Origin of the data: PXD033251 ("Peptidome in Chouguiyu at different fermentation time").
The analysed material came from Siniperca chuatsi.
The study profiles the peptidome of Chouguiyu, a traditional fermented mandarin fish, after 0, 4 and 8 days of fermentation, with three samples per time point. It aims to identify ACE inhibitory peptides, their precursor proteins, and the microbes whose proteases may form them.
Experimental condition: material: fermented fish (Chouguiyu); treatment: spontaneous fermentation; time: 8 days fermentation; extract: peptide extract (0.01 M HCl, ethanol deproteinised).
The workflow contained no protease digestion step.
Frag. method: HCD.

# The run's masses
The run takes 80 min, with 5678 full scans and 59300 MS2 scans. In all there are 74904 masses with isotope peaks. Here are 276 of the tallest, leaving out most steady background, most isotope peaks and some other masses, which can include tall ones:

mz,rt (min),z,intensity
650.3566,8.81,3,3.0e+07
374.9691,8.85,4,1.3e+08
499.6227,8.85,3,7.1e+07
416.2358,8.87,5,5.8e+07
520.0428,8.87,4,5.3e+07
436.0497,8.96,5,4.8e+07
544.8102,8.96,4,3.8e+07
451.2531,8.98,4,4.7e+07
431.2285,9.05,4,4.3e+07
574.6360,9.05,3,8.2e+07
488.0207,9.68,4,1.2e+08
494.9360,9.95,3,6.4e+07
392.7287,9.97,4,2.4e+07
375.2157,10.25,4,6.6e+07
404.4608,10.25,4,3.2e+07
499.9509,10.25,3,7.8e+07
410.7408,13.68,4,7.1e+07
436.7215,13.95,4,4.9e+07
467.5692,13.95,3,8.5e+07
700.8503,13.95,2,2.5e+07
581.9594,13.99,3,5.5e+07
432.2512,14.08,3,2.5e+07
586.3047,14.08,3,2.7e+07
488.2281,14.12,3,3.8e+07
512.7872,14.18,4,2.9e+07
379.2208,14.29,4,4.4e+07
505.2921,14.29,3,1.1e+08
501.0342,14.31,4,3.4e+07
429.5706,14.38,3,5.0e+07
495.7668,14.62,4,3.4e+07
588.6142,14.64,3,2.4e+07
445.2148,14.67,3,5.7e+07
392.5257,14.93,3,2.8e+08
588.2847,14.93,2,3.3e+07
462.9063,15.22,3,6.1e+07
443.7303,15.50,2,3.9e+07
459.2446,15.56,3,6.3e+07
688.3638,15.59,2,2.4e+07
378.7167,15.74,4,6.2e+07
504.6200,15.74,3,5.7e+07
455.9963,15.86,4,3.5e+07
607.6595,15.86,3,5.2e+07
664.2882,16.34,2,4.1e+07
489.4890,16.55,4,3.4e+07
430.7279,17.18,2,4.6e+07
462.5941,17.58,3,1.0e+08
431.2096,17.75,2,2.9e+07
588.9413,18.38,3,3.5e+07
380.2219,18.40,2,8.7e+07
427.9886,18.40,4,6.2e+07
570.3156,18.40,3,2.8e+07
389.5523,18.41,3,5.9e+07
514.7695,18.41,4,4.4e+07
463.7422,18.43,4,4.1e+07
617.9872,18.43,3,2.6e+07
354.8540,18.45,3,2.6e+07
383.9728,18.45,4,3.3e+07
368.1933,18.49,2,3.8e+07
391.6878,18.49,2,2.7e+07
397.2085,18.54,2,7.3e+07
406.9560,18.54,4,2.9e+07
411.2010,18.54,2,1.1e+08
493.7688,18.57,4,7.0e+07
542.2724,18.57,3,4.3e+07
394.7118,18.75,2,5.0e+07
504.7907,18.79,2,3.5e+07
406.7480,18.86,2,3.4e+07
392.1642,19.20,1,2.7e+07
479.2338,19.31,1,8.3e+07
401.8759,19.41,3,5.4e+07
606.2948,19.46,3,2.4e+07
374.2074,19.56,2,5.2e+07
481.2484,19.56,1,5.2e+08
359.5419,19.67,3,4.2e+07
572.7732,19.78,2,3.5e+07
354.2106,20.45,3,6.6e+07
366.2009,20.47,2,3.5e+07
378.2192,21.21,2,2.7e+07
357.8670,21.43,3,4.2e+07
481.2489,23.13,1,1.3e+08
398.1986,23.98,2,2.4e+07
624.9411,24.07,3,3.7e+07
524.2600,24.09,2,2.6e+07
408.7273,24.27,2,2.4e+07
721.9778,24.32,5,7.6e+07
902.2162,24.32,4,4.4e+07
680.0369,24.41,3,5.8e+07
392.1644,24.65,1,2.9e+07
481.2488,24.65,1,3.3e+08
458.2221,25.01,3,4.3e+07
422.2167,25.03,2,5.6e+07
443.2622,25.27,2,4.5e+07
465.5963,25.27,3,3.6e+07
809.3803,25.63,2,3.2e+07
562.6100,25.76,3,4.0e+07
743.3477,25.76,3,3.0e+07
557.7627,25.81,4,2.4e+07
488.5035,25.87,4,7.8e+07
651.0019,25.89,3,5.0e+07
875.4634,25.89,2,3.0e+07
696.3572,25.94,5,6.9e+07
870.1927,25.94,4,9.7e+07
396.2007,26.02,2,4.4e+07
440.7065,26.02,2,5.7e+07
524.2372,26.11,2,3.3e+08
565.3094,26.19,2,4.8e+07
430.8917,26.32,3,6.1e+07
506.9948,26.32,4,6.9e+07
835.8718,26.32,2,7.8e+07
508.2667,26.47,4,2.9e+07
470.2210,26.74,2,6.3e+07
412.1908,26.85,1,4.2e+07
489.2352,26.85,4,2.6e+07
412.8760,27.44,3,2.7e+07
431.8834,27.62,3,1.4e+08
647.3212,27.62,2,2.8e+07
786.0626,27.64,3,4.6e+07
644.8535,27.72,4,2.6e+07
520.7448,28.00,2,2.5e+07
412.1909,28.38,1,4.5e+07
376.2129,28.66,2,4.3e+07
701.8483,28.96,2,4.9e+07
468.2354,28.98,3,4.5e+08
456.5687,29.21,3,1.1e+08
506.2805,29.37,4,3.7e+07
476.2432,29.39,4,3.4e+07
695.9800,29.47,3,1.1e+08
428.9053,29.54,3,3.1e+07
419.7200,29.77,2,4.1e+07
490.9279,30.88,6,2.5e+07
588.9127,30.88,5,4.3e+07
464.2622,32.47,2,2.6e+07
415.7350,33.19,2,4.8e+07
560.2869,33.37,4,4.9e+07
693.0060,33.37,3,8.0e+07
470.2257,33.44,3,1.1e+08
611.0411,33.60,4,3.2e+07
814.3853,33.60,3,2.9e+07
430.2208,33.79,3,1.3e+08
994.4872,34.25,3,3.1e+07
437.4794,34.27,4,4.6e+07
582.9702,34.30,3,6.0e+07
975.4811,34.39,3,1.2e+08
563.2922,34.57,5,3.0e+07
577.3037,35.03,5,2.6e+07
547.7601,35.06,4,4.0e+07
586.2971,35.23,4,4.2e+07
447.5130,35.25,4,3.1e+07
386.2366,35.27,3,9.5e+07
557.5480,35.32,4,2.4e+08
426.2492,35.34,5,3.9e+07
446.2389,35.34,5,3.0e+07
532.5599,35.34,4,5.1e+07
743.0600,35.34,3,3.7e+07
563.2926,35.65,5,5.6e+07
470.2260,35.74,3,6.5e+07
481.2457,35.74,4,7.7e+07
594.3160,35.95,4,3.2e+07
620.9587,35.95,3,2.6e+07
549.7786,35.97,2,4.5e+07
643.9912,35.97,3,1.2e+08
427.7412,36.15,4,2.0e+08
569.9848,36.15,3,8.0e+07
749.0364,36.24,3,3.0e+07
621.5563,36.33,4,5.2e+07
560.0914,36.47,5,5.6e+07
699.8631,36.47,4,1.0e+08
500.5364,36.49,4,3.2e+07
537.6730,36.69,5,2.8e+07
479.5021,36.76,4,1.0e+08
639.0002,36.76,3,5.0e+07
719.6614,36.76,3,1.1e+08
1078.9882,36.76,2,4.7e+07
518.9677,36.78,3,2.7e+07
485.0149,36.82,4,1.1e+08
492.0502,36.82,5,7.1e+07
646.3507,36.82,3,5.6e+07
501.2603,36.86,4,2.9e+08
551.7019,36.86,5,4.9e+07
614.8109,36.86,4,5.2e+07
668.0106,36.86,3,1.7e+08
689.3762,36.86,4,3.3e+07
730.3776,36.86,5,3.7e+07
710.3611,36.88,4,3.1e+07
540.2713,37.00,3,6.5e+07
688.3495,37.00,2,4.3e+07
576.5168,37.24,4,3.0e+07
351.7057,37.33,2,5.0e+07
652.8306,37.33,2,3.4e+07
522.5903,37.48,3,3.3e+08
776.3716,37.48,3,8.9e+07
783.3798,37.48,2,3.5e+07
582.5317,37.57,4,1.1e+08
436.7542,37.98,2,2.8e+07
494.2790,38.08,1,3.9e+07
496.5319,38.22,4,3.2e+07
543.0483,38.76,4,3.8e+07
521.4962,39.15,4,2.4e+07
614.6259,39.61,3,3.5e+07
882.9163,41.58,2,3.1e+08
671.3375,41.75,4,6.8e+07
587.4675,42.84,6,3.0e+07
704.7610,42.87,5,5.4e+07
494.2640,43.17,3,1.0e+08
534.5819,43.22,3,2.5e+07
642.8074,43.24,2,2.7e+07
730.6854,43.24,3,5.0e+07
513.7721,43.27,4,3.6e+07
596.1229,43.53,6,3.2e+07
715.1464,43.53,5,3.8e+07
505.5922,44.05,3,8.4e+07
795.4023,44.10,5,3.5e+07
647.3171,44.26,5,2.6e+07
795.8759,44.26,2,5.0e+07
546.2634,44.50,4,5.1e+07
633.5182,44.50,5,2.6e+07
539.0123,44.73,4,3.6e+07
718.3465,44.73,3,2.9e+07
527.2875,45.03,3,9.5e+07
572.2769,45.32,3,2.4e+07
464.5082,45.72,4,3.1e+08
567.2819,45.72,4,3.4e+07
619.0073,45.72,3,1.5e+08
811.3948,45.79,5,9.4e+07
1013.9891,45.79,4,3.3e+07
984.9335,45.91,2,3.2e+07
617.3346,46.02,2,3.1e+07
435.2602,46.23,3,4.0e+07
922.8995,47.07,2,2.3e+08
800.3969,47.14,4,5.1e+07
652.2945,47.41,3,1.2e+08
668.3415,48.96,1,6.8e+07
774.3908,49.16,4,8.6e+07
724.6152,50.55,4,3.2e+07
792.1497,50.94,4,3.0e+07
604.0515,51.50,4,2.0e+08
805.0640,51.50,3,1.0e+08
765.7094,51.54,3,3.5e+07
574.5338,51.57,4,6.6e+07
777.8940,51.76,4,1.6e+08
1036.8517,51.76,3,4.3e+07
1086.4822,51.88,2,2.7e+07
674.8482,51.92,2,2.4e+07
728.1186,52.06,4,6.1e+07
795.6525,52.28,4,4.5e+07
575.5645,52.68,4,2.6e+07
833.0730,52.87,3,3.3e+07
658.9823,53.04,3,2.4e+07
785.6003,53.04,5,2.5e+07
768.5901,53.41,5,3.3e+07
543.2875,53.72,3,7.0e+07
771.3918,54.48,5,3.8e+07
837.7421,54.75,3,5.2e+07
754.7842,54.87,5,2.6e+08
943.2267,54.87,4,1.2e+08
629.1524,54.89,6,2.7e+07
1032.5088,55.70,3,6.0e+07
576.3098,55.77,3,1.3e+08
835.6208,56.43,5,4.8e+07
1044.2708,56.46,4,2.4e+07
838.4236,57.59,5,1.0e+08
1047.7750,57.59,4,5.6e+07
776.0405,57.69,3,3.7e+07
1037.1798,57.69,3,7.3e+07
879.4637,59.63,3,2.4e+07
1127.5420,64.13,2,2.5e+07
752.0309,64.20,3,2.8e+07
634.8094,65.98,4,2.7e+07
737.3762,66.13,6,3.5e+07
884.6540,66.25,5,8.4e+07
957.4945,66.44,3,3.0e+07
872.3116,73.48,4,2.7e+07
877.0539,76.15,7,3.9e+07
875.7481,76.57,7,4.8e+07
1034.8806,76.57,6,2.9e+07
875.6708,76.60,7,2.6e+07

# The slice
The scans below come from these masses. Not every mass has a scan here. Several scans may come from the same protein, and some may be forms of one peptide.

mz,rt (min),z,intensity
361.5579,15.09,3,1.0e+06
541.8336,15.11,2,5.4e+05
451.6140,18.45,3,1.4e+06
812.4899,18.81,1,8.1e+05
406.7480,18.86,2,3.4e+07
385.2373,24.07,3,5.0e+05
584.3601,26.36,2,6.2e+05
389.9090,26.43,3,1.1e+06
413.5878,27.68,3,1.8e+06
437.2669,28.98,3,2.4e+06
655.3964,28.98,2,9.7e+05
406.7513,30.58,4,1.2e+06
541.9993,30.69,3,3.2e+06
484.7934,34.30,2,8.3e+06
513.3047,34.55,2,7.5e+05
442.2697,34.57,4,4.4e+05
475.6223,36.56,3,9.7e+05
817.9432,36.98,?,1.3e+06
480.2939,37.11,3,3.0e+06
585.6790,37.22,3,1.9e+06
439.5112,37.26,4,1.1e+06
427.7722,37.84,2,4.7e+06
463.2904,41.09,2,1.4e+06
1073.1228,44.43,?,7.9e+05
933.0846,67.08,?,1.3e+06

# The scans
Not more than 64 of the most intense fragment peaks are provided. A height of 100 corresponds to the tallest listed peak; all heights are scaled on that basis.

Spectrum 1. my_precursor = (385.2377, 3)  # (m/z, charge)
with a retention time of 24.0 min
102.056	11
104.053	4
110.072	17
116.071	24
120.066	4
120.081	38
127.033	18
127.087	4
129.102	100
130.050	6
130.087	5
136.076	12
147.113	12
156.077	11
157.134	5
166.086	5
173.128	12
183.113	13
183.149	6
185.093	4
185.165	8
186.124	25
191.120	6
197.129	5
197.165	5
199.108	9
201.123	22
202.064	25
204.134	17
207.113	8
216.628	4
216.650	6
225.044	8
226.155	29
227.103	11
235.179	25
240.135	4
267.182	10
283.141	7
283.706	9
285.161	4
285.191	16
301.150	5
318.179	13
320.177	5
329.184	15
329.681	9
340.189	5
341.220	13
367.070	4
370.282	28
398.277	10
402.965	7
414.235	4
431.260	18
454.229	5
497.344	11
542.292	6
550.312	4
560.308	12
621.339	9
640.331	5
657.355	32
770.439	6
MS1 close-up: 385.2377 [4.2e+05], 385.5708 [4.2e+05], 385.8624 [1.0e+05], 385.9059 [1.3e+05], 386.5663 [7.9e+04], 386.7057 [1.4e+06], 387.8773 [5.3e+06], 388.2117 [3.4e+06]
Candidate: VGKVIPELNGK
Probability: 0.99
Fragment ions: imm(E) (102.056), a2 (129.102), y1-NH3 (130.087), y1 (147.113), y2-H2O (186.124), y2 (204.134), b3-H2O (267.182), b3 (285.191), y3-NH3 (301.150), y3 (318.179), y6-H2O^2+ (320.177), y6^2+ (329.184), internal-IPE (340.189), internal-GKVI (398.277), y4-NH3 (414.235), y4 (431.260), internal-PELN (454.229), b5 (497.344), y5-H2O (542.292), y5 (560.308), y6-NH3 (640.331), y6 (657.355), y7 (770.439)

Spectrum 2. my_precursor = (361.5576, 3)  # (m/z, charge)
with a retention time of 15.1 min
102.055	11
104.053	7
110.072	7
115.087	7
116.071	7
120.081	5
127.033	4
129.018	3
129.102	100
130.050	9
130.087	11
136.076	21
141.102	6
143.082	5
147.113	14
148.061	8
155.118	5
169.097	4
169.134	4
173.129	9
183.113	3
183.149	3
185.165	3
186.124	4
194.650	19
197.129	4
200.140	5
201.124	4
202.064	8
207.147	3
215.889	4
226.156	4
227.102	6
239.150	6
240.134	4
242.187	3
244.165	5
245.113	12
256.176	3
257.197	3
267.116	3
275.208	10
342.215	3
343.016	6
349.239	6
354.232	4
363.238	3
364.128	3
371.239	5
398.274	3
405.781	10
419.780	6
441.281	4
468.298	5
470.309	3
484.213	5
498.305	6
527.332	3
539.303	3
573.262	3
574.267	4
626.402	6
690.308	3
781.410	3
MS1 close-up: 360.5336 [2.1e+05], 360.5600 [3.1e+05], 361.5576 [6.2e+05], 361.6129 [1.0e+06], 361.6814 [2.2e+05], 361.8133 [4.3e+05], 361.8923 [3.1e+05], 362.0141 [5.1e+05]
Candidate: AAKAVGKVIPE
Probability: 0.99
Fragment ions: imm(E) (102.055), a2 (115.087), y1-H2O (130.050), b2 (143.082), y1 (148.061), y2-H2O (227.102), y2 (245.113), b4 (342.215), b8-H2O^2+ (354.232), b8^2+ (363.238), b9^2+ (419.780), b5 (441.281), a6 (470.309), b6 (498.305), b7 (626.402)

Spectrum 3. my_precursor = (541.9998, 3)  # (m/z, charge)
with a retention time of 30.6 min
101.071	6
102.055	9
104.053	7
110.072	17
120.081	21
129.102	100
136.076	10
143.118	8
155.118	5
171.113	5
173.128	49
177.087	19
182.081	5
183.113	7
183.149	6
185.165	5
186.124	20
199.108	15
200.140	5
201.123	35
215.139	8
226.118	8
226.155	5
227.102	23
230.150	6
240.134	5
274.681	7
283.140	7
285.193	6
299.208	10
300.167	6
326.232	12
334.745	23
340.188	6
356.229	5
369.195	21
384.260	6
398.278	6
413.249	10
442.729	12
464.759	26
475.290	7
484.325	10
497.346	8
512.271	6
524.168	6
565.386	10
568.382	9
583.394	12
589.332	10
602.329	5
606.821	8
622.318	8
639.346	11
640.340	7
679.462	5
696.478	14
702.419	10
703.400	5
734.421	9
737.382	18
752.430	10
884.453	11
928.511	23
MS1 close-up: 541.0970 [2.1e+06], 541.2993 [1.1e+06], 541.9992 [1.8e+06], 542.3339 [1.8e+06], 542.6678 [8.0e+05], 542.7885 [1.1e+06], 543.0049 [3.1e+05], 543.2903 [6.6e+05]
Candidate: KAVGKVIPELNGKLTG
Probability: 0.99
Fragment ions: imm(E) (102.055), y2 (177.087), b2-NH3 (183.113), b2 (200.140), y4-NH3^2+ (201.123), internal-VGK (285.193), b3 (299.208), internal-NGK (300.167), internal-IPE (340.188), b4 (356.229), internal-VGKV (384.260), internal-GKVI (398.278), internal-LNGK (413.249), y9^2+ (464.759), y5 (475.290), b5 (484.325), b6-H2O (565.386), b6 (583.394), y6 (589.332), internal-PELNGK (639.346), b7 (696.478), y7 (702.419), y9 (928.511)

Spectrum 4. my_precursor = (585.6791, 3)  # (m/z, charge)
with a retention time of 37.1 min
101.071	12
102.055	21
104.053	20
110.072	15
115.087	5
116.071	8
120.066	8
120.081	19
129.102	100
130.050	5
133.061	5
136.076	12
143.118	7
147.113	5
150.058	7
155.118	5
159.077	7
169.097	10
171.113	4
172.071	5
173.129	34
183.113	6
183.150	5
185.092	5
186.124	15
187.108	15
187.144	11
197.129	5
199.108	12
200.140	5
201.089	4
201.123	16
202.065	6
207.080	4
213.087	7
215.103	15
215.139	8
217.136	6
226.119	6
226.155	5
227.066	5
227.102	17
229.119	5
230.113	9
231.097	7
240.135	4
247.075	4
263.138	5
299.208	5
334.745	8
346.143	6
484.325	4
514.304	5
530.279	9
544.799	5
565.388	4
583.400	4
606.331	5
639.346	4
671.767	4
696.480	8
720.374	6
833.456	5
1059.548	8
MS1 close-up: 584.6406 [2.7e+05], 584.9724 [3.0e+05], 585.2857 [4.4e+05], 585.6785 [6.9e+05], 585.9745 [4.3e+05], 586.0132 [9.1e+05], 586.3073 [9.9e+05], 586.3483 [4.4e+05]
Against scan 3, the neutral mass is about 131.04 Da heavier. Shared peaks include scan 3's b2, b3, b5, b6 and b7. Shifted by that mass, divided by the ion's charge: scan 3's y5 to 606.331 (y6 here), y6 to 720.374 (y7 here), y7 to 833.456 (y8 here), y9 to 1059.548 (y10 here), y9^2+ to 530.279 (y10^2+ here).
Candidate: KAVGKVIPELNGKLTGM
Probability: 0.99
Fragment ions: imm(E) (102.055), imm(M) (104.053), y1 (150.058), b2-NH3 (183.113), b2 (200.140), y2 (207.080), b3 (299.208), b5 (484.325), y10^2+ (530.279), b6-H2O (565.388), b6 (583.400), y6 (606.331), b7 (696.480), y7 (720.374), y8 (833.456), y10 (1059.548)

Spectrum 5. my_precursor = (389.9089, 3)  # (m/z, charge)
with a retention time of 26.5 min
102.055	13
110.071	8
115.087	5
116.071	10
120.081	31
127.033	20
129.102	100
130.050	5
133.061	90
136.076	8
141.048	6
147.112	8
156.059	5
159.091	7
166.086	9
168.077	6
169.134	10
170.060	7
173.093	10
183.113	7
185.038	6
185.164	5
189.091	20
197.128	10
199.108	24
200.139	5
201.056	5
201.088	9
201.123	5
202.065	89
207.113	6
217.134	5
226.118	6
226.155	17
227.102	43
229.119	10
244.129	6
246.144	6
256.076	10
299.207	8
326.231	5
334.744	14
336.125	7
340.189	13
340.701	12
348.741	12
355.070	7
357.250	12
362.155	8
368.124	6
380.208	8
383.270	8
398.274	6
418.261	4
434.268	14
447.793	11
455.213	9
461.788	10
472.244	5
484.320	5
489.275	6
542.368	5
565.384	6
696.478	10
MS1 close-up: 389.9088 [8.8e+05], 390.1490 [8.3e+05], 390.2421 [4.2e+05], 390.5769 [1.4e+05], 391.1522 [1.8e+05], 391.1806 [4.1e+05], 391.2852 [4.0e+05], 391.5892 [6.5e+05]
Relative to scan 3, the neutral mass is about 456.27 Da lighter. Shared peaks include that scan's b2, b3, b5 and b7. Shifted by that mass: that scan's y6 to 133.061 (y1 here), y7 to 246.144 (y2 here), y9 to 472.244 (y4 here).
Candidate: KAVGKVIPELN
Probability: 0.99
Fragment ions: imm(E) (102.055), y1 (133.061), b2-NH3 (183.113), b2 (200.139), y2-NH3 (229.119), y2 (246.144), b3 (299.207), internal-IPE (340.189), b7^2+ (348.741), internal-GKVI (398.274), y4-NH3 (455.213), b9^2+ (461.788), y4 (472.244), b5 (484.320), b6-H2O (565.384), b7 (696.478)

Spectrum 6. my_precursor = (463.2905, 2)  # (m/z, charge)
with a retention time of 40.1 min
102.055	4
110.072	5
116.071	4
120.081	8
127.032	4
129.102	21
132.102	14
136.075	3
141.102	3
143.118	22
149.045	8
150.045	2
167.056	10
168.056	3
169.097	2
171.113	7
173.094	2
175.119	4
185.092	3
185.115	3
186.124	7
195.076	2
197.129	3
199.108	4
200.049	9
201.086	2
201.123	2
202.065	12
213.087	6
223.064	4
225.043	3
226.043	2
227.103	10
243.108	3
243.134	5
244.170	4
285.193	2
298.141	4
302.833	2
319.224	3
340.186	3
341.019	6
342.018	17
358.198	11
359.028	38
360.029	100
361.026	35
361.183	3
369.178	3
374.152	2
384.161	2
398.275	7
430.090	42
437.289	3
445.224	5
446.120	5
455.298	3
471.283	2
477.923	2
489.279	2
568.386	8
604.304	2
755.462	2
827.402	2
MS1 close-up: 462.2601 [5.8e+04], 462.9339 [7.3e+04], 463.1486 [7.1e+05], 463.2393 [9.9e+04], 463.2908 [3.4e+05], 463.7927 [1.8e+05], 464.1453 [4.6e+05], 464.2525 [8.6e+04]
Candidate: AVGKVIPEL
Probability: 0.95
Fragment ions: imm(E) (102.055), y1 (132.102), a2 (143.118), b2 (171.113), y2-H2O (243.134), y3-H2O (340.186), y3 (358.198), b5-H2O (437.289), b5 (455.298), y4 (471.283), b6 (568.386), y7 (755.462)

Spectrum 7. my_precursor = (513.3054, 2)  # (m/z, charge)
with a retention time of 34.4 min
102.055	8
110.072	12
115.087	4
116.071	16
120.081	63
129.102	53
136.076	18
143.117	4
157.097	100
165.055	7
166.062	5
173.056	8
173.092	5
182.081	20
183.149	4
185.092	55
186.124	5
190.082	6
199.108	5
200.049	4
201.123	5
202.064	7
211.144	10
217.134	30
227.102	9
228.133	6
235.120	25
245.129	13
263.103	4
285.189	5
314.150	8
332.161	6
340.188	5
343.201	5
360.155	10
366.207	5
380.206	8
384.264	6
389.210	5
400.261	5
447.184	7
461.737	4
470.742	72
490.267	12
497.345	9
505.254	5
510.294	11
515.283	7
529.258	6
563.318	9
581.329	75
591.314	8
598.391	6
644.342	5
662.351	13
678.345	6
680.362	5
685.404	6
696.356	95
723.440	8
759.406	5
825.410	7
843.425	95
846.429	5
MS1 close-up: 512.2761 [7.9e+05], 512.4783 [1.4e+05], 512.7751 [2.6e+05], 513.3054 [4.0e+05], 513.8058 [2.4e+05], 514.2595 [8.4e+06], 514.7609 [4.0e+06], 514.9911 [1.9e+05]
Compared with scan 1, the neutral mass is about 128.10 Da lighter. Recurring here: that scan's b3 and b5. Shifted by that mass: scan 1's y3 to 190.082 (y2 here), y6 to 529.258 (y5 here).
Candidate: VGKVIPELNG
Probability: 0.75
Alternative assignments: another sequence or form (prob. 0.25)
Fragment ions: imm(E) (102.055), a2 (129.102), b2 (157.097), y2-NH3 (173.056), y2 (190.082), b3 (285.189), b4 (384.264), b5 (497.345), y5 (529.258), b7 (723.440)

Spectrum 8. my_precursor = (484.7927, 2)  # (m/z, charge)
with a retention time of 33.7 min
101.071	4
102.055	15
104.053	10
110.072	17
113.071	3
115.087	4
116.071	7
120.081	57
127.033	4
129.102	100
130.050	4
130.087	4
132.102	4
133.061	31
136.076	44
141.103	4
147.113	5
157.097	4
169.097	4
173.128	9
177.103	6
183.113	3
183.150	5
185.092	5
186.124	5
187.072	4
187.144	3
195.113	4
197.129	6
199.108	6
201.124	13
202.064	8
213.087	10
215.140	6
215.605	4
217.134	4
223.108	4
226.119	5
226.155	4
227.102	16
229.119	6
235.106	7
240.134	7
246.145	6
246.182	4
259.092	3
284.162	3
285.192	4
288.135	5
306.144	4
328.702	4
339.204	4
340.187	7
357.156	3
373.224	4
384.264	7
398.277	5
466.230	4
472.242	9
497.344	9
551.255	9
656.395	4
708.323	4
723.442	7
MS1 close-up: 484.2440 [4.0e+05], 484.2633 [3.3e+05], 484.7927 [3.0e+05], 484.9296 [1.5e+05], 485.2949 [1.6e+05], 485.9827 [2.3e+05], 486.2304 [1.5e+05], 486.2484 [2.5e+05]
Relative to scan 1, this peptide measures about 185.12 Da lighter. The peaks in common include that scan's b3 and b5. Moved by the same mass: scan 1's y3 to 133.061 (y1 here), y4 to 246.145 (y2 here), y6 to 472.242 (y4 here).
Candidate: VGKVIPELN
Probability: 0.99
Fragment ions: imm(E) (102.055), a2 (129.102), y1 (133.061), b2 (157.097), y2-NH3 (229.119), y2 (246.145), b3 (285.192), internal-IPE (340.187), b4 (384.264), internal-GKVI (398.277), y4 (472.242), b5 (497.344), b7 (723.442)

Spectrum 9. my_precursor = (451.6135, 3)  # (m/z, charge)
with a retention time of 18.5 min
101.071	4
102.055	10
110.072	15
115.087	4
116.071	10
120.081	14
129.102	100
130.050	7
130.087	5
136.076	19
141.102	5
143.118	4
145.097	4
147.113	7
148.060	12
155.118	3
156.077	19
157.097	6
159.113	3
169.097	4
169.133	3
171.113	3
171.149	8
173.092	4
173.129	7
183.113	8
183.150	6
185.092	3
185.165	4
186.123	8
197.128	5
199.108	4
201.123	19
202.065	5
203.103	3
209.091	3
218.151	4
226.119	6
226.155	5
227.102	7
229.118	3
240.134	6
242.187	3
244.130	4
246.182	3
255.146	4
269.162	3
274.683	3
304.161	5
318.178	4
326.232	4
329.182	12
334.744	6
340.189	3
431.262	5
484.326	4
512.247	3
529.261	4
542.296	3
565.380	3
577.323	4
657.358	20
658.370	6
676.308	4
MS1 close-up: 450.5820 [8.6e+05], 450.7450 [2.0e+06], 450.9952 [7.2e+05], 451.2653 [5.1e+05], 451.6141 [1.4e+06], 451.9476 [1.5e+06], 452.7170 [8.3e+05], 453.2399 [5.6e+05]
Compared with scan 5, the neutral mass is about 185.11 Da heavier. Shared peaks include scan 5's b5. Moved by the same mass: that scan's y1 to 318.178 (y3 here), y2 to 431.262 (y4 here), y4 to 657.358 (y6 here).
Candidate: KAVGKVIPELNGK
Probability: 0.90
Fragment ions: imm(E) (102.055), y1-H2O (129.102), y1-NH3 (130.087), b3-H2O^2+ (141.102), y1 (147.113), b2-NH3 (183.113), y2-H2O (186.123), y3 (318.178), y6^2+ (329.182), y4 (431.262), b5 (484.326), y5-H2O (542.296), b6-H2O (565.380), y6 (657.358)

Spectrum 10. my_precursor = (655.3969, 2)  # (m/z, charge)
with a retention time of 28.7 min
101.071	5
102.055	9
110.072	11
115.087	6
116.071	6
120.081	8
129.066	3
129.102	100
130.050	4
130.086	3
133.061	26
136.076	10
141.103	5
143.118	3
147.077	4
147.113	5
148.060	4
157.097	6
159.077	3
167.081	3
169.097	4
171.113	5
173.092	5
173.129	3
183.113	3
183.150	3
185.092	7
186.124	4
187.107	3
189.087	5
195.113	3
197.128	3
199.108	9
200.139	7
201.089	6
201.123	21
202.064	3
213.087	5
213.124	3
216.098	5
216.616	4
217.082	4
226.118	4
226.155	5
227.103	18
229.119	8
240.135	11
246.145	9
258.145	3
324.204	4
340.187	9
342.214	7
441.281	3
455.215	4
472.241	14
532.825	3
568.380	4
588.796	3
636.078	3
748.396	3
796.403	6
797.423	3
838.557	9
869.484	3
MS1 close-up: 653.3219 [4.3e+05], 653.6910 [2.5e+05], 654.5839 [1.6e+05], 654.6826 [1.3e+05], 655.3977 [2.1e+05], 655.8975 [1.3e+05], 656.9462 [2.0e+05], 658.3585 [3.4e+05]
Against scan 5, this peptide measures about 142.07 Da heavier. The peaks in common include that scan's y1, y2 and y4. Moved by the same mass, divided by the ion's charge: scan 5's b2 to 342.214 (b4 here), b3 to 441.281 (b5 here), b7 to 838.557 (b9 here), b9^2+ to 532.825 (b11^2+ here).
Candidate: AAKAVGKVIPELN
Probability: 0.90
Fragment ions: imm(E) (102.055), a2 (115.087), y1 (133.061), y2-NH3 (229.119), y2 (246.145), b4-H2O (324.204), b4 (342.214), b5 (441.281), y4-NH3 (455.215), y4 (472.241), b11^2+ (532.825), b9 (838.557)

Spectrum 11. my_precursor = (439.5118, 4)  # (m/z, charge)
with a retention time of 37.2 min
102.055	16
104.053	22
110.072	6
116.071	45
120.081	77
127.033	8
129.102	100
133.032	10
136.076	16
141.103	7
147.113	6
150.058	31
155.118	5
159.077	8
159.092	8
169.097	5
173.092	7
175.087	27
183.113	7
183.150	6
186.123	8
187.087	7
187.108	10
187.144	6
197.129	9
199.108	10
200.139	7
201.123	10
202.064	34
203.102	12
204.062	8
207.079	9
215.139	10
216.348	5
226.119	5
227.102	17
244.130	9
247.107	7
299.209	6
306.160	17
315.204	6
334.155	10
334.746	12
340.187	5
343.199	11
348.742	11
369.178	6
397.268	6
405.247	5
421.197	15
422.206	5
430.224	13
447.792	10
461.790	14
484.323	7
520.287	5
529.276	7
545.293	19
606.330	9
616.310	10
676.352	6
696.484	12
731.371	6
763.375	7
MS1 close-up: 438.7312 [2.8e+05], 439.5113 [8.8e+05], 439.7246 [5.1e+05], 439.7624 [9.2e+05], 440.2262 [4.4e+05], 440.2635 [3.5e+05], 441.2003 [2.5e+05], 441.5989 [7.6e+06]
The same neutral mass as scan 4, at another charge and at about the same time. Recurring here: that scan's b2, b3, b5, b7, y1, y2 and y6.
Candidate: KAVGKVIPELNGKLTGM
Probability: 0.99
Fragment ions: imm(E) (102.055), imm(M) (104.053), b3-H2O^2+ (141.103), y1 (150.058), b2-NH3 (183.113), b2 (200.139), y2 (207.079), b3 (299.209), b7^2+ (348.742), b8^2+ (397.268), b9^2+ (461.790), b5 (484.323), y6 (606.330), b7 (696.484)

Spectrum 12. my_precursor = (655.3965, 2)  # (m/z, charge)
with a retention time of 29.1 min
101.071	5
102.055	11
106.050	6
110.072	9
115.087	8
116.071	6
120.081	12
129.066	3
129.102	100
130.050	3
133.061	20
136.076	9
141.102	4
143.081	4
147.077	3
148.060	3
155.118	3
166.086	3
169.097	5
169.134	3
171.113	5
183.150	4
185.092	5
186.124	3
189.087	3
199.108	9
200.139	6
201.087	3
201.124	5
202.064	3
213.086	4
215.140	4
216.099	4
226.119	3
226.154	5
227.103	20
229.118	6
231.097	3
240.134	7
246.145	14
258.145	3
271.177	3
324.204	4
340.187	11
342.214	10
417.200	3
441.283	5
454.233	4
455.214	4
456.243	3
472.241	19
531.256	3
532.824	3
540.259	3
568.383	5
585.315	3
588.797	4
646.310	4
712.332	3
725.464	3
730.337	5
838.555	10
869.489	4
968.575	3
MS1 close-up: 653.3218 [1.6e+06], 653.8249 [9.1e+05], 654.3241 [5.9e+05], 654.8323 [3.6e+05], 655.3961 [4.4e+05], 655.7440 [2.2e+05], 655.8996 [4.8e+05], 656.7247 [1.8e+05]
Same precursor as scan 10 and at about the same time. Recurring here: that scan's b4, b5, b9, b11^2+, y1, y2 and y4.
Candidate: AAKAVGKVIPELN
Probability: 0.99
Fragment ions: imm(E) (102.055), a2 (115.087), y1 (133.061), b2 (143.081), y2-NH3 (229.118), y2 (246.145), b3 (271.177), b4-H2O (324.204), internal-IPE (340.187), b4 (342.214), b5 (441.283), y4-H2O (454.233), y4-NH3 (455.214), y4 (472.241), b11^2+ (532.824), b8 (725.464), b9 (838.555), y9 (968.575)

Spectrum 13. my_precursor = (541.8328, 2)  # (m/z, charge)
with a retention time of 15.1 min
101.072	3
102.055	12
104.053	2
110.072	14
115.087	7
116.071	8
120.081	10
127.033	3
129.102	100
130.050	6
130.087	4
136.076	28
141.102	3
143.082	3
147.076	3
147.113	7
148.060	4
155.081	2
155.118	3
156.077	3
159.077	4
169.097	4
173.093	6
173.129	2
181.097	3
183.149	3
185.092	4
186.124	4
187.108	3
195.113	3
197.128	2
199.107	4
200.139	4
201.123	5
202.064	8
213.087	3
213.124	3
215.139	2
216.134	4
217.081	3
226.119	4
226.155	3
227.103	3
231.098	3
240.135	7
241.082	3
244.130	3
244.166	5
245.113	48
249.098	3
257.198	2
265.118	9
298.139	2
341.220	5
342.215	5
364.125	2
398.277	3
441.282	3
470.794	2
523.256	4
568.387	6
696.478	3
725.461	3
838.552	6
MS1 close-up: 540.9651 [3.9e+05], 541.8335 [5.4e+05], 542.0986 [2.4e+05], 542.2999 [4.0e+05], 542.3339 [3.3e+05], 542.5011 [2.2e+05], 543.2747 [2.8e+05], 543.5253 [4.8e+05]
The same neutral mass as scan 2, at another charge and at about the same time. The peaks in common include scan 2's b2, b4, b5, y1 and y2.
Candidate: AAKAVGKVIPE
Probability: 0.99
Fragment ions: imm(E) (102.055), a2 (115.087), y1-H2O (130.050), b2 (143.082), y1 (148.060), y2-H2O (227.103), y2 (245.113), b4 (342.215), internal-GKVI (398.277), b5 (441.282), y9^2+ (470.794), b8 (725.461), b9 (838.552)

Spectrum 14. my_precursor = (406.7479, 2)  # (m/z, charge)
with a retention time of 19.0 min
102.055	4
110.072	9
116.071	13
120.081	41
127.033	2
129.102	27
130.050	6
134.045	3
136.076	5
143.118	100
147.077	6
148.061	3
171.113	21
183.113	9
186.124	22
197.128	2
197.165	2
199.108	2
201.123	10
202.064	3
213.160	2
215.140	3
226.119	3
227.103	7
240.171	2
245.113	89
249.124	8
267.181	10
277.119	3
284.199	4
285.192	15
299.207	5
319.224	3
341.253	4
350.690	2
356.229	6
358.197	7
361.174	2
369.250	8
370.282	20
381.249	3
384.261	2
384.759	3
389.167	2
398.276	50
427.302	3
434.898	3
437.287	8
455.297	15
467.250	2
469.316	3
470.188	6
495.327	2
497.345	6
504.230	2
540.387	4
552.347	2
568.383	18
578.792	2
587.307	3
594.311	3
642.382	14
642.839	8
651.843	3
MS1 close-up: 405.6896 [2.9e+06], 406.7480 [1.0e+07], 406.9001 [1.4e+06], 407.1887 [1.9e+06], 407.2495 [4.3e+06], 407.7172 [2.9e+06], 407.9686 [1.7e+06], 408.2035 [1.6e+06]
Against scan 6, this peptide measures about 113.09 Da lighter. The peaks in common include that scan's b2, b5 and b6. Shifted by that mass: scan 6's y3 to 245.113 (y2 here), y4 to 358.197 (y3 here), y7 to 642.382 (y6 here).
Candidate: AVGKVIPE
Probability: 0.90
Fragment ions: imm(E) (102.055), y1-H2O (130.050), a2 (143.118), y1 (148.061), b2 (171.113), internal-GK (186.124), internal-VI (213.160), y2-H2O (227.103), y2 (245.113), internal-VGK (285.192), internal-KVI (341.253), b4 (356.229), y3 (358.197), internal-VGKV (384.261), internal-GKVI (398.276), a5 (427.302), b5-H2O (437.287), b5 (455.297), a6 (540.387), b6 (568.383), y6 (642.382)

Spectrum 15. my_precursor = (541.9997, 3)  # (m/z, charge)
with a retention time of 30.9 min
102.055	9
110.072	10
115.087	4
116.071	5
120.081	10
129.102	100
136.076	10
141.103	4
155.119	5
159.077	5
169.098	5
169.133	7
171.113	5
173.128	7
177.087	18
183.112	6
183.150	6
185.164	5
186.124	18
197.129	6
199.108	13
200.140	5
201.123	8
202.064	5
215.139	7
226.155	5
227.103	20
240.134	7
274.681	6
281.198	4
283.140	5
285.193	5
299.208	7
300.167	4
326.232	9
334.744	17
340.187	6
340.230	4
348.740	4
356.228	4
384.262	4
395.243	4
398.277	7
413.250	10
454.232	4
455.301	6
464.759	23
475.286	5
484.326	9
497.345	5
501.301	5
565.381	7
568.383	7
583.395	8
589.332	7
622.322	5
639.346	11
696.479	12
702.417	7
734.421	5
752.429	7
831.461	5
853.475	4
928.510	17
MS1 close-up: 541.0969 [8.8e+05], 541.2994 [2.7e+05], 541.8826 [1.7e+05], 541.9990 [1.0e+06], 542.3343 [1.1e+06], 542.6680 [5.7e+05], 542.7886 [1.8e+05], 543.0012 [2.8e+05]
Same precursor as scan 3 and at about the same time. Recurring here: scan 3's b6, b7, y2, y5, y6, y7, y9 and y9^2+.
Candidate: KAVGKVIPELNGKLTG
Probability: 0.99
Fragment ions: imm(E) (102.055), b3-H2O^2+ (141.103), y2-H2O (159.077), y2 (177.087), b2-NH3 (183.112), b2 (200.140), y4-NH3^2+ (201.123), b3-H2O (281.198), internal-VGK (285.193), b3 (299.208), internal-NGK (300.167), internal-IPE (340.187), b7-NH3^2+ (340.230), b7^2+ (348.740), b4 (356.228), internal-VGKV (384.262), internal-GKVI (398.277), internal-LNGK (413.250), internal-PELN (454.232), y9^2+ (464.759), y5 (475.286), b5 (484.326), b6-H2O (565.381), b6 (583.395), y6 (589.332), internal-PELNGK (639.346), b7 (696.479), y7 (702.417), y8 (831.461), y9 (928.510)

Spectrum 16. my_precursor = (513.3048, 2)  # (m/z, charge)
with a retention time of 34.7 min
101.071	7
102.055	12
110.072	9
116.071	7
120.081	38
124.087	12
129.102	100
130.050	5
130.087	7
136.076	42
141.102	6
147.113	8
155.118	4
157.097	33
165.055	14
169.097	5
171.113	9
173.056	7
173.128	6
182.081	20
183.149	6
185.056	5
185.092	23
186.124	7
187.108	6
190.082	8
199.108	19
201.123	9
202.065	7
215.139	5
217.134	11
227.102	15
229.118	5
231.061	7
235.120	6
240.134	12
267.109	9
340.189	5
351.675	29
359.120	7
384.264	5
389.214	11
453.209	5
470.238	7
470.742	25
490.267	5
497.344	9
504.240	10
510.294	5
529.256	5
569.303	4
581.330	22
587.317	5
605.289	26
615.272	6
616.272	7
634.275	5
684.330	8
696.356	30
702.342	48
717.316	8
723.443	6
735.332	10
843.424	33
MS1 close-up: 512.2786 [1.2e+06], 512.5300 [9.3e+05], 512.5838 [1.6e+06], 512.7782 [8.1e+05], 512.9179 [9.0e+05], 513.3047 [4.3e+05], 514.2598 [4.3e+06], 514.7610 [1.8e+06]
Against scan 8, the neutral mass is about 57.02 Da heavier. The peaks in common include that scan's b2, b4, b5 and b7. Moved by the same mass: that scan's y1 to 190.082 (y2 here), y4 to 529.256 (y5 here).
Candidate: VGKVIPELNG
Probability: 0.65
Alternative assignments: another sequence or form (prob. 0.35)
Fragment ions: imm(E) (102.055), a2 (129.102), b2 (157.097), y2-NH3 (173.056), y2 (190.082), internal-IPE (340.189), b4 (384.264), b5 (497.344), y5 (529.256), b7 (723.443)

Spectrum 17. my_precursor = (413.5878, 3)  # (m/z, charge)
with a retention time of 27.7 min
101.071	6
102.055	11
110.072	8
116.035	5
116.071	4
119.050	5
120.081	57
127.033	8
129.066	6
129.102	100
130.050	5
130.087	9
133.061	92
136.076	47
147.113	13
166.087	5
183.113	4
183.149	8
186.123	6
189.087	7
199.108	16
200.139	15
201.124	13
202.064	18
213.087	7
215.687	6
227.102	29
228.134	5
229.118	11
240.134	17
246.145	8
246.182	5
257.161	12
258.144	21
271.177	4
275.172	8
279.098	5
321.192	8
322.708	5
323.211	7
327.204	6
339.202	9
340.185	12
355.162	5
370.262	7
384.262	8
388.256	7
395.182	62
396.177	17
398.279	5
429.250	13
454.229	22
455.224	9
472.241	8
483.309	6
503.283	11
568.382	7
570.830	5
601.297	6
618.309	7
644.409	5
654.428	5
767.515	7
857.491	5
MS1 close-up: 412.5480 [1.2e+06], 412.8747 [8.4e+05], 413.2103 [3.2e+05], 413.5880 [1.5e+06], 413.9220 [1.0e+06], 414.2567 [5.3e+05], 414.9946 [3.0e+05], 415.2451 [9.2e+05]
Relative to scan 5, this peptide measures about 71.04 Da heavier. The peaks in common include that scan's y1, y2 and y4. Shifted by that mass, divided by the ion's charge: scan 5's b2 to 271.177 (b3 here), b7 to 767.515 (b8 here), b7^2+ to 384.262 (b8^2+ here).
Candidate: AKAVGKVIPELN
Probability: 0.98
Fragment ions: imm(E) (102.055), y1-NH3 (116.035), y1 (133.061), b2-NH3 (183.113), b2 (200.139), y2-H2O (228.134), y2-NH3 (229.118), y2 (246.145), b3 (271.177), internal-IPE (340.185), b8^2+ (384.262), internal-GKVI (398.279), y4-H2O (454.229), y4 (472.241), b7 (654.428), b8 (767.515)

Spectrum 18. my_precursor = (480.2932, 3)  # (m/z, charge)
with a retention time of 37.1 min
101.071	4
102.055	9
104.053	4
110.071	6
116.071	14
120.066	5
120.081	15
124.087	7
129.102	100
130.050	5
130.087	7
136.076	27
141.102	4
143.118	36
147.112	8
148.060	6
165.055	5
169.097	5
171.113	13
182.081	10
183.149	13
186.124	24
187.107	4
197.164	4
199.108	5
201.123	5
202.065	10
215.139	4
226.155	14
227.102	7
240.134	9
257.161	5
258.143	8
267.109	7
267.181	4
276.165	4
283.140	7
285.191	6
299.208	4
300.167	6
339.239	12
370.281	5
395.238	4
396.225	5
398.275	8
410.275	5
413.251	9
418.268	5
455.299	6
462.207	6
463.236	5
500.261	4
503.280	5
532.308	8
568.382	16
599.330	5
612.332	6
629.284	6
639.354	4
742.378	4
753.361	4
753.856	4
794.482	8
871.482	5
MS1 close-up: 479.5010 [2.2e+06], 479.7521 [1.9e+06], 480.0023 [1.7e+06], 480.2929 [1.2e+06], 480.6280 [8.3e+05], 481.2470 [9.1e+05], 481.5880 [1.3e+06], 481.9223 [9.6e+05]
Relative to scan 6, this peptide measures about 513.29 Da heavier. Shared peaks include scan 6's b2, b5 and b6. Moved by the same mass: scan 6's y3 to 871.482 (y8 here).
Candidate: AVGKVIPELNGKLT
Probability: 0.99
Fragment ions: y1-H2O (102.055), y1 (120.066), a2 (143.118), b2 (171.113), y4-NH3^2+ (201.123), y2-H2O (215.139), y5-NH3^2+ (258.143), internal-VGK (285.191), internal-GKL (299.208), internal-NGK (300.167), internal-GKVI (398.275), internal-LNGK (413.251), y4 (418.268), b5 (455.299), y5 (532.308), b6 (568.382), b8 (794.482), y8 (871.482)

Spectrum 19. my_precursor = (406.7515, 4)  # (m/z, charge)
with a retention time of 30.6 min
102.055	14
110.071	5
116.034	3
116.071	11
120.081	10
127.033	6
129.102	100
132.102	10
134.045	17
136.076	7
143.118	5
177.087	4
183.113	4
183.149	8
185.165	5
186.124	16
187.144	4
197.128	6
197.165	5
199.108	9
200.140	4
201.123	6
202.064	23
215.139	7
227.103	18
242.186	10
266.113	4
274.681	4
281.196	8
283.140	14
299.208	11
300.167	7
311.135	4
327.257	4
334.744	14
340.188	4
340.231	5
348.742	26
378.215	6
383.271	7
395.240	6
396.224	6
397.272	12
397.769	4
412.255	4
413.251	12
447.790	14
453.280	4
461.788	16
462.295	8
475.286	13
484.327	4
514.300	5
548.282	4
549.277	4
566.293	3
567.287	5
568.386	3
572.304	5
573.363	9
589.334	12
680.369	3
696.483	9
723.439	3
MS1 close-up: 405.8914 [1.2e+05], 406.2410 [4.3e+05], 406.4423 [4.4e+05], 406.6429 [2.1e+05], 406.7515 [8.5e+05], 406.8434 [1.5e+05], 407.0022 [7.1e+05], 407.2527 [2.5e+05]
Same neutral mass as scan 15, at another charge and at about the same time. Shared peaks include that scan's b2, b3, b5, b7, b7^2+, y2, y5 and y6.
Candidate: KAVGKVIPELNGKLTG
Probability: 0.99
Fragment ions: imm(E) (102.055), y2 (177.087), b2-NH3 (183.113), b2 (200.140), y4-NH3^2+ (201.123), b3-H2O (281.196), b3 (299.208), internal-NGK (300.167), internal-IPE (340.188), b7-NH3^2+ (340.231), b7^2+ (348.742), b8^2+ (397.272), internal-LNGK (413.251), b9-NH3^2+ (453.280), b9^2+ (461.788), y5 (475.286), b5 (484.327), y6-NH3 (572.304), y6 (589.334), b7 (696.483)

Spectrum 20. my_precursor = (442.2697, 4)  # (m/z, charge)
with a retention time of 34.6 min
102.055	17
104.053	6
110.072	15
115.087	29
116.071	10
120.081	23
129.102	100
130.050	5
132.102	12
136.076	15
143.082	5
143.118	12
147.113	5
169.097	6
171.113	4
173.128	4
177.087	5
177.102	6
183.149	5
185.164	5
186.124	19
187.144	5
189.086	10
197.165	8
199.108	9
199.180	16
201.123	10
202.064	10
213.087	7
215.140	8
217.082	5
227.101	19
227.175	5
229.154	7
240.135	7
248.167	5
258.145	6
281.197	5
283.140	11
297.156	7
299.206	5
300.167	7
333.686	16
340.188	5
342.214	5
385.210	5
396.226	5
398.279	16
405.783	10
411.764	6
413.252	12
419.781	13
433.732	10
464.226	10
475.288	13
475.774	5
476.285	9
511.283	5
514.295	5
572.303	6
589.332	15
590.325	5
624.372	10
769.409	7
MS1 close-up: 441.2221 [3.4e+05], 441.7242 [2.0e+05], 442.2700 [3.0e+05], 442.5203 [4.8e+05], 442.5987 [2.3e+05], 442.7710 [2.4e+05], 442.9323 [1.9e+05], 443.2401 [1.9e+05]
Against scan 3, this peptide measures about 142.07 Da heavier. The peaks in common include scan 3's y2, y5 and y6. Shifted by that mass: scan 3's b2 to 342.214 (b4 here).
Candidate: AAKAVGKVIPELNGKLTG
Probability: 0.90
Fragment ions: imm(E) (102.055), a2 (115.087), b2 (143.082), y2 (177.087), y4-NH3^2+ (201.123), b4 (342.214), b9^2+ (419.781), y5 (475.288), y6-NH3 (572.303), y6 (589.332)

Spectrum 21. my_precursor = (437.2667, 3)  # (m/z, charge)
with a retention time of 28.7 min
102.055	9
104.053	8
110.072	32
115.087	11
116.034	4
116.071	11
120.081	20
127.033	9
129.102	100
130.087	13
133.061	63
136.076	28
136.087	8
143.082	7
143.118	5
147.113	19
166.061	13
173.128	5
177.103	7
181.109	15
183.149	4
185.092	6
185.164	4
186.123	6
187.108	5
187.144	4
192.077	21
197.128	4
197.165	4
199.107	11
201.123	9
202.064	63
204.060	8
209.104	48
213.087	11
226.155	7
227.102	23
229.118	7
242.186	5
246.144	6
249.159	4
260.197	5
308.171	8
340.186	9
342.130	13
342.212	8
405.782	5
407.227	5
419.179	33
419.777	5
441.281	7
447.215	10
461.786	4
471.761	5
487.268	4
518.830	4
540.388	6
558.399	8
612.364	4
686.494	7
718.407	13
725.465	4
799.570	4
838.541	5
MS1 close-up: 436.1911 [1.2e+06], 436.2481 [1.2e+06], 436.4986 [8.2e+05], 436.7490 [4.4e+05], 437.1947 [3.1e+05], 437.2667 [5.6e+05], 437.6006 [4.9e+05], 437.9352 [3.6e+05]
Same neutral mass as scan 12, at another charge and at about the same time. Shared peaks include that scan's b2, b4, b5, b8, b9, y1 and y2.
Candidate: AAKAVGKVIPELN
Probability: 0.99
Fragment ions: imm(E) (102.055), a2 (115.087), y1-NH3 (116.034), y1 (133.061), b2 (143.082), y2-NH3 (229.118), y2 (246.144), b4 (342.212), b9^2+ (419.777), b5 (441.281), b8 (725.465), b9 (838.541)

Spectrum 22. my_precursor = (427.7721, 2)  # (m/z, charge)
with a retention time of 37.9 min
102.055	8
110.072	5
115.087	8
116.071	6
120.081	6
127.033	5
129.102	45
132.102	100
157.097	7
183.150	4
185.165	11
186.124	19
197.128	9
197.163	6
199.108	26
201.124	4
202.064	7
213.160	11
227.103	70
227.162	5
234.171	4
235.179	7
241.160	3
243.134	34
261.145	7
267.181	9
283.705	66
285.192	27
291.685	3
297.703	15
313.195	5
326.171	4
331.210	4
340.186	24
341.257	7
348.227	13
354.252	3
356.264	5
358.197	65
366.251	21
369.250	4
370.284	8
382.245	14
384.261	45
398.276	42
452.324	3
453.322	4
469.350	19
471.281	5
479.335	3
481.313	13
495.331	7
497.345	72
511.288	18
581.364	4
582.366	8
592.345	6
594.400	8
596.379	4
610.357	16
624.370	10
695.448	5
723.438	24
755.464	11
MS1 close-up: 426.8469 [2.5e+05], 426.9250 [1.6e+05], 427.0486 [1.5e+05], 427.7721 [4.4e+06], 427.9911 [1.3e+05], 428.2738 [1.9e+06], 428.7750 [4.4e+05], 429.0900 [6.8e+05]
Compared with scan 6, the neutral mass is about 71.04 Da lighter. Shared peaks include that scan's y1, y3, y4 and y7. Shifted by that mass: that scan's b5 to 384.261 (b4 here), b6 to 497.345 (b5 here).
Candidate: VGKVIPEL
Probability: 0.99
Fragment ions: imm(E) (102.055), a2 (129.102), y1 (132.102), b2 (157.097), internal-VI-CO (185.165), internal-GK (186.124), internal-PE-CO (199.108), internal-VI (213.160), internal-PE (227.103), y2-H2O (243.134), y2 (261.145), b3-H2O (267.181), b3 (285.192), b6^2+ (297.703), y3-H2O (340.186), internal-KVI (341.257), a4 (356.264), y3 (358.197), b4-H2O (366.251), b4 (384.261), internal-GKVI (398.276), a5 (469.350), y4 (471.281), b5-H2O (479.335), b5 (497.345), b6 (594.400), a7 (695.448), b7 (723.438), y7 (755.464)

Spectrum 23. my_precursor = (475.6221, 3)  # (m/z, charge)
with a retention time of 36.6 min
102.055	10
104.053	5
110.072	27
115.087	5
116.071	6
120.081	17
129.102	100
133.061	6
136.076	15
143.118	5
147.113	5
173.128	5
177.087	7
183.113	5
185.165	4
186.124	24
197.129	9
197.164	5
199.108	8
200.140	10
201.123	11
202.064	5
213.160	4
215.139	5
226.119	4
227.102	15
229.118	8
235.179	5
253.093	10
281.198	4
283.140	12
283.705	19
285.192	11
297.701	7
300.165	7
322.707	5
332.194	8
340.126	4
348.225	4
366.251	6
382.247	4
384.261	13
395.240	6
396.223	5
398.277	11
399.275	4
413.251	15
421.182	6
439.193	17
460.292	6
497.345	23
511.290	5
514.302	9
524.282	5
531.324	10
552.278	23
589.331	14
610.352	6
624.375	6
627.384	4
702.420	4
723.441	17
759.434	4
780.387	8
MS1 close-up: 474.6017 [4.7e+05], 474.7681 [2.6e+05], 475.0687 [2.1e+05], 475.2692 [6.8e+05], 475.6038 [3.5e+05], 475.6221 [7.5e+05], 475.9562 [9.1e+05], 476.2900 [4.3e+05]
Compared with scan 19, the neutral mass is about 199.13 Da lighter. The peaks in common include scan 19's y2 and y6. Shifted by that mass, divided by the ion's charge: scan 19's b5 to 285.192 (b3 here), b7 to 497.345 (b5 here), b8^2+ to 297.701 (b6^2+ here).
Candidate: VGKVIPELNGKLTG
Probability: 0.99
Fragment ions: imm(E) (102.055), a2 (129.102), y2 (177.087), y4-NH3^2+ (201.123), b3 (285.192), b6^2+ (297.701), internal-NGK (300.165), b4-H2O (366.251), b4 (384.261), internal-GKVI (398.277), internal-LNGK (413.251), b5 (497.345), y6 (589.331), y7 (702.420), b7 (723.441)

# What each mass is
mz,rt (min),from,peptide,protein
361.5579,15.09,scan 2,AAKAVGKVIPE,Glyceraldehyde-3-phosphate dehydrogenase (D7RF66)
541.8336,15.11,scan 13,AAKAVGKVIPE,Glyceraldehyde-3-phosphate dehydrogenase (D7RF66)
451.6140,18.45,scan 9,KAVGKVIPELNGK,Glyceraldehyde-3-phosphate dehydrogenase (D7RF66)
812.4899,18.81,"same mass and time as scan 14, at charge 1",AVGKVIPE,Glyceraldehyde-3-phosphate dehydrogenase (D7RF66)
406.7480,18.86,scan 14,AVGKVIPE,Glyceraldehyde-3-phosphate dehydrogenase (D7RF66)
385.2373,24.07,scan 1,VGKVIPELNGK,Glyceraldehyde-3-phosphate dehydrogenase (D7RF66)
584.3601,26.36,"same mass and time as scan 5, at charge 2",KAVGKVIPELN,Glyceraldehyde-3-phosphate dehydrogenase (D7RF66)
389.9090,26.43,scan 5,KAVGKVIPELN,Glyceraldehyde-3-phosphate dehydrogenase (D7RF66)
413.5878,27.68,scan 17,AKAVGKVIPELN,Glyceraldehyde-3-phosphate dehydrogenase (D7RF66)
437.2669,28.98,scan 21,AAKAVGKVIPELN,Glyceraldehyde-3-phosphate dehydrogenase (D7RF66)
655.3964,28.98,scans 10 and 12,AAKAVGKVIPELN,Glyceraldehyde-3-phosphate dehydrogenase (D7RF66)
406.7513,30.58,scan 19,KAVGKVIPELNGKLTG,Glyceraldehyde-3-phosphate dehydrogenase (D7RF66)
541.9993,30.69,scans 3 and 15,KAVGKVIPELNGKLTG,Glyceraldehyde-3-phosphate dehydrogenase (D7RF66)
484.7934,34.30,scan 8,VGKVIPELN,Glyceraldehyde-3-phosphate dehydrogenase (D7RF66)
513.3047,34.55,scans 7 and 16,VGKVIPELNG (uncertain),"Glyceraldehyde-3-phosphate dehydrogenase (D7RF66), if the peptide is right"
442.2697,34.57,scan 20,AAKAVGKVIPELNGKLTG,Glyceraldehyde-3-phosphate dehydrogenase (D7RF66)
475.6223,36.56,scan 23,VGKVIPELNGKLTG,Glyceraldehyde-3-phosphate dehydrogenase (D7RF66)
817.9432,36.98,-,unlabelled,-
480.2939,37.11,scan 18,AVGKVIPELNGKLT,Glyceraldehyde-3-phosphate dehydrogenase (D7RF66)
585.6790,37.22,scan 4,KAVGKVIPELNGKLTGM,Glyceraldehyde-3-phosphate dehydrogenase (D7RF66)
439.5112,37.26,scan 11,KAVGKVIPELNGKLTGM,Glyceraldehyde-3-phosphate dehydrogenase (D7RF66)
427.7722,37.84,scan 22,VGKVIPEL,Glyceraldehyde-3-phosphate dehydrogenase (D7RF66)
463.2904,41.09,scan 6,AVGKVIPEL,Glyceraldehyde-3-phosphate dehydrogenase (D7RF66)
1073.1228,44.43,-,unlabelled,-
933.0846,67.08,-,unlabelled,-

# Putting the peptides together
- Scans 1, 2, 3, 4, 5, 6, 8, 9, 10, 11, 12, 13, 14, 15, 17, 18, 19, 20, 21, 22 and 23: 15 peptides of Glyceraldehyde-3-phosphate dehydrogenase (D7RF66, Siniperca chuatsi). These scans cover residues 211-229 of its 333 residues. Scans 7 and 16 may belong here too.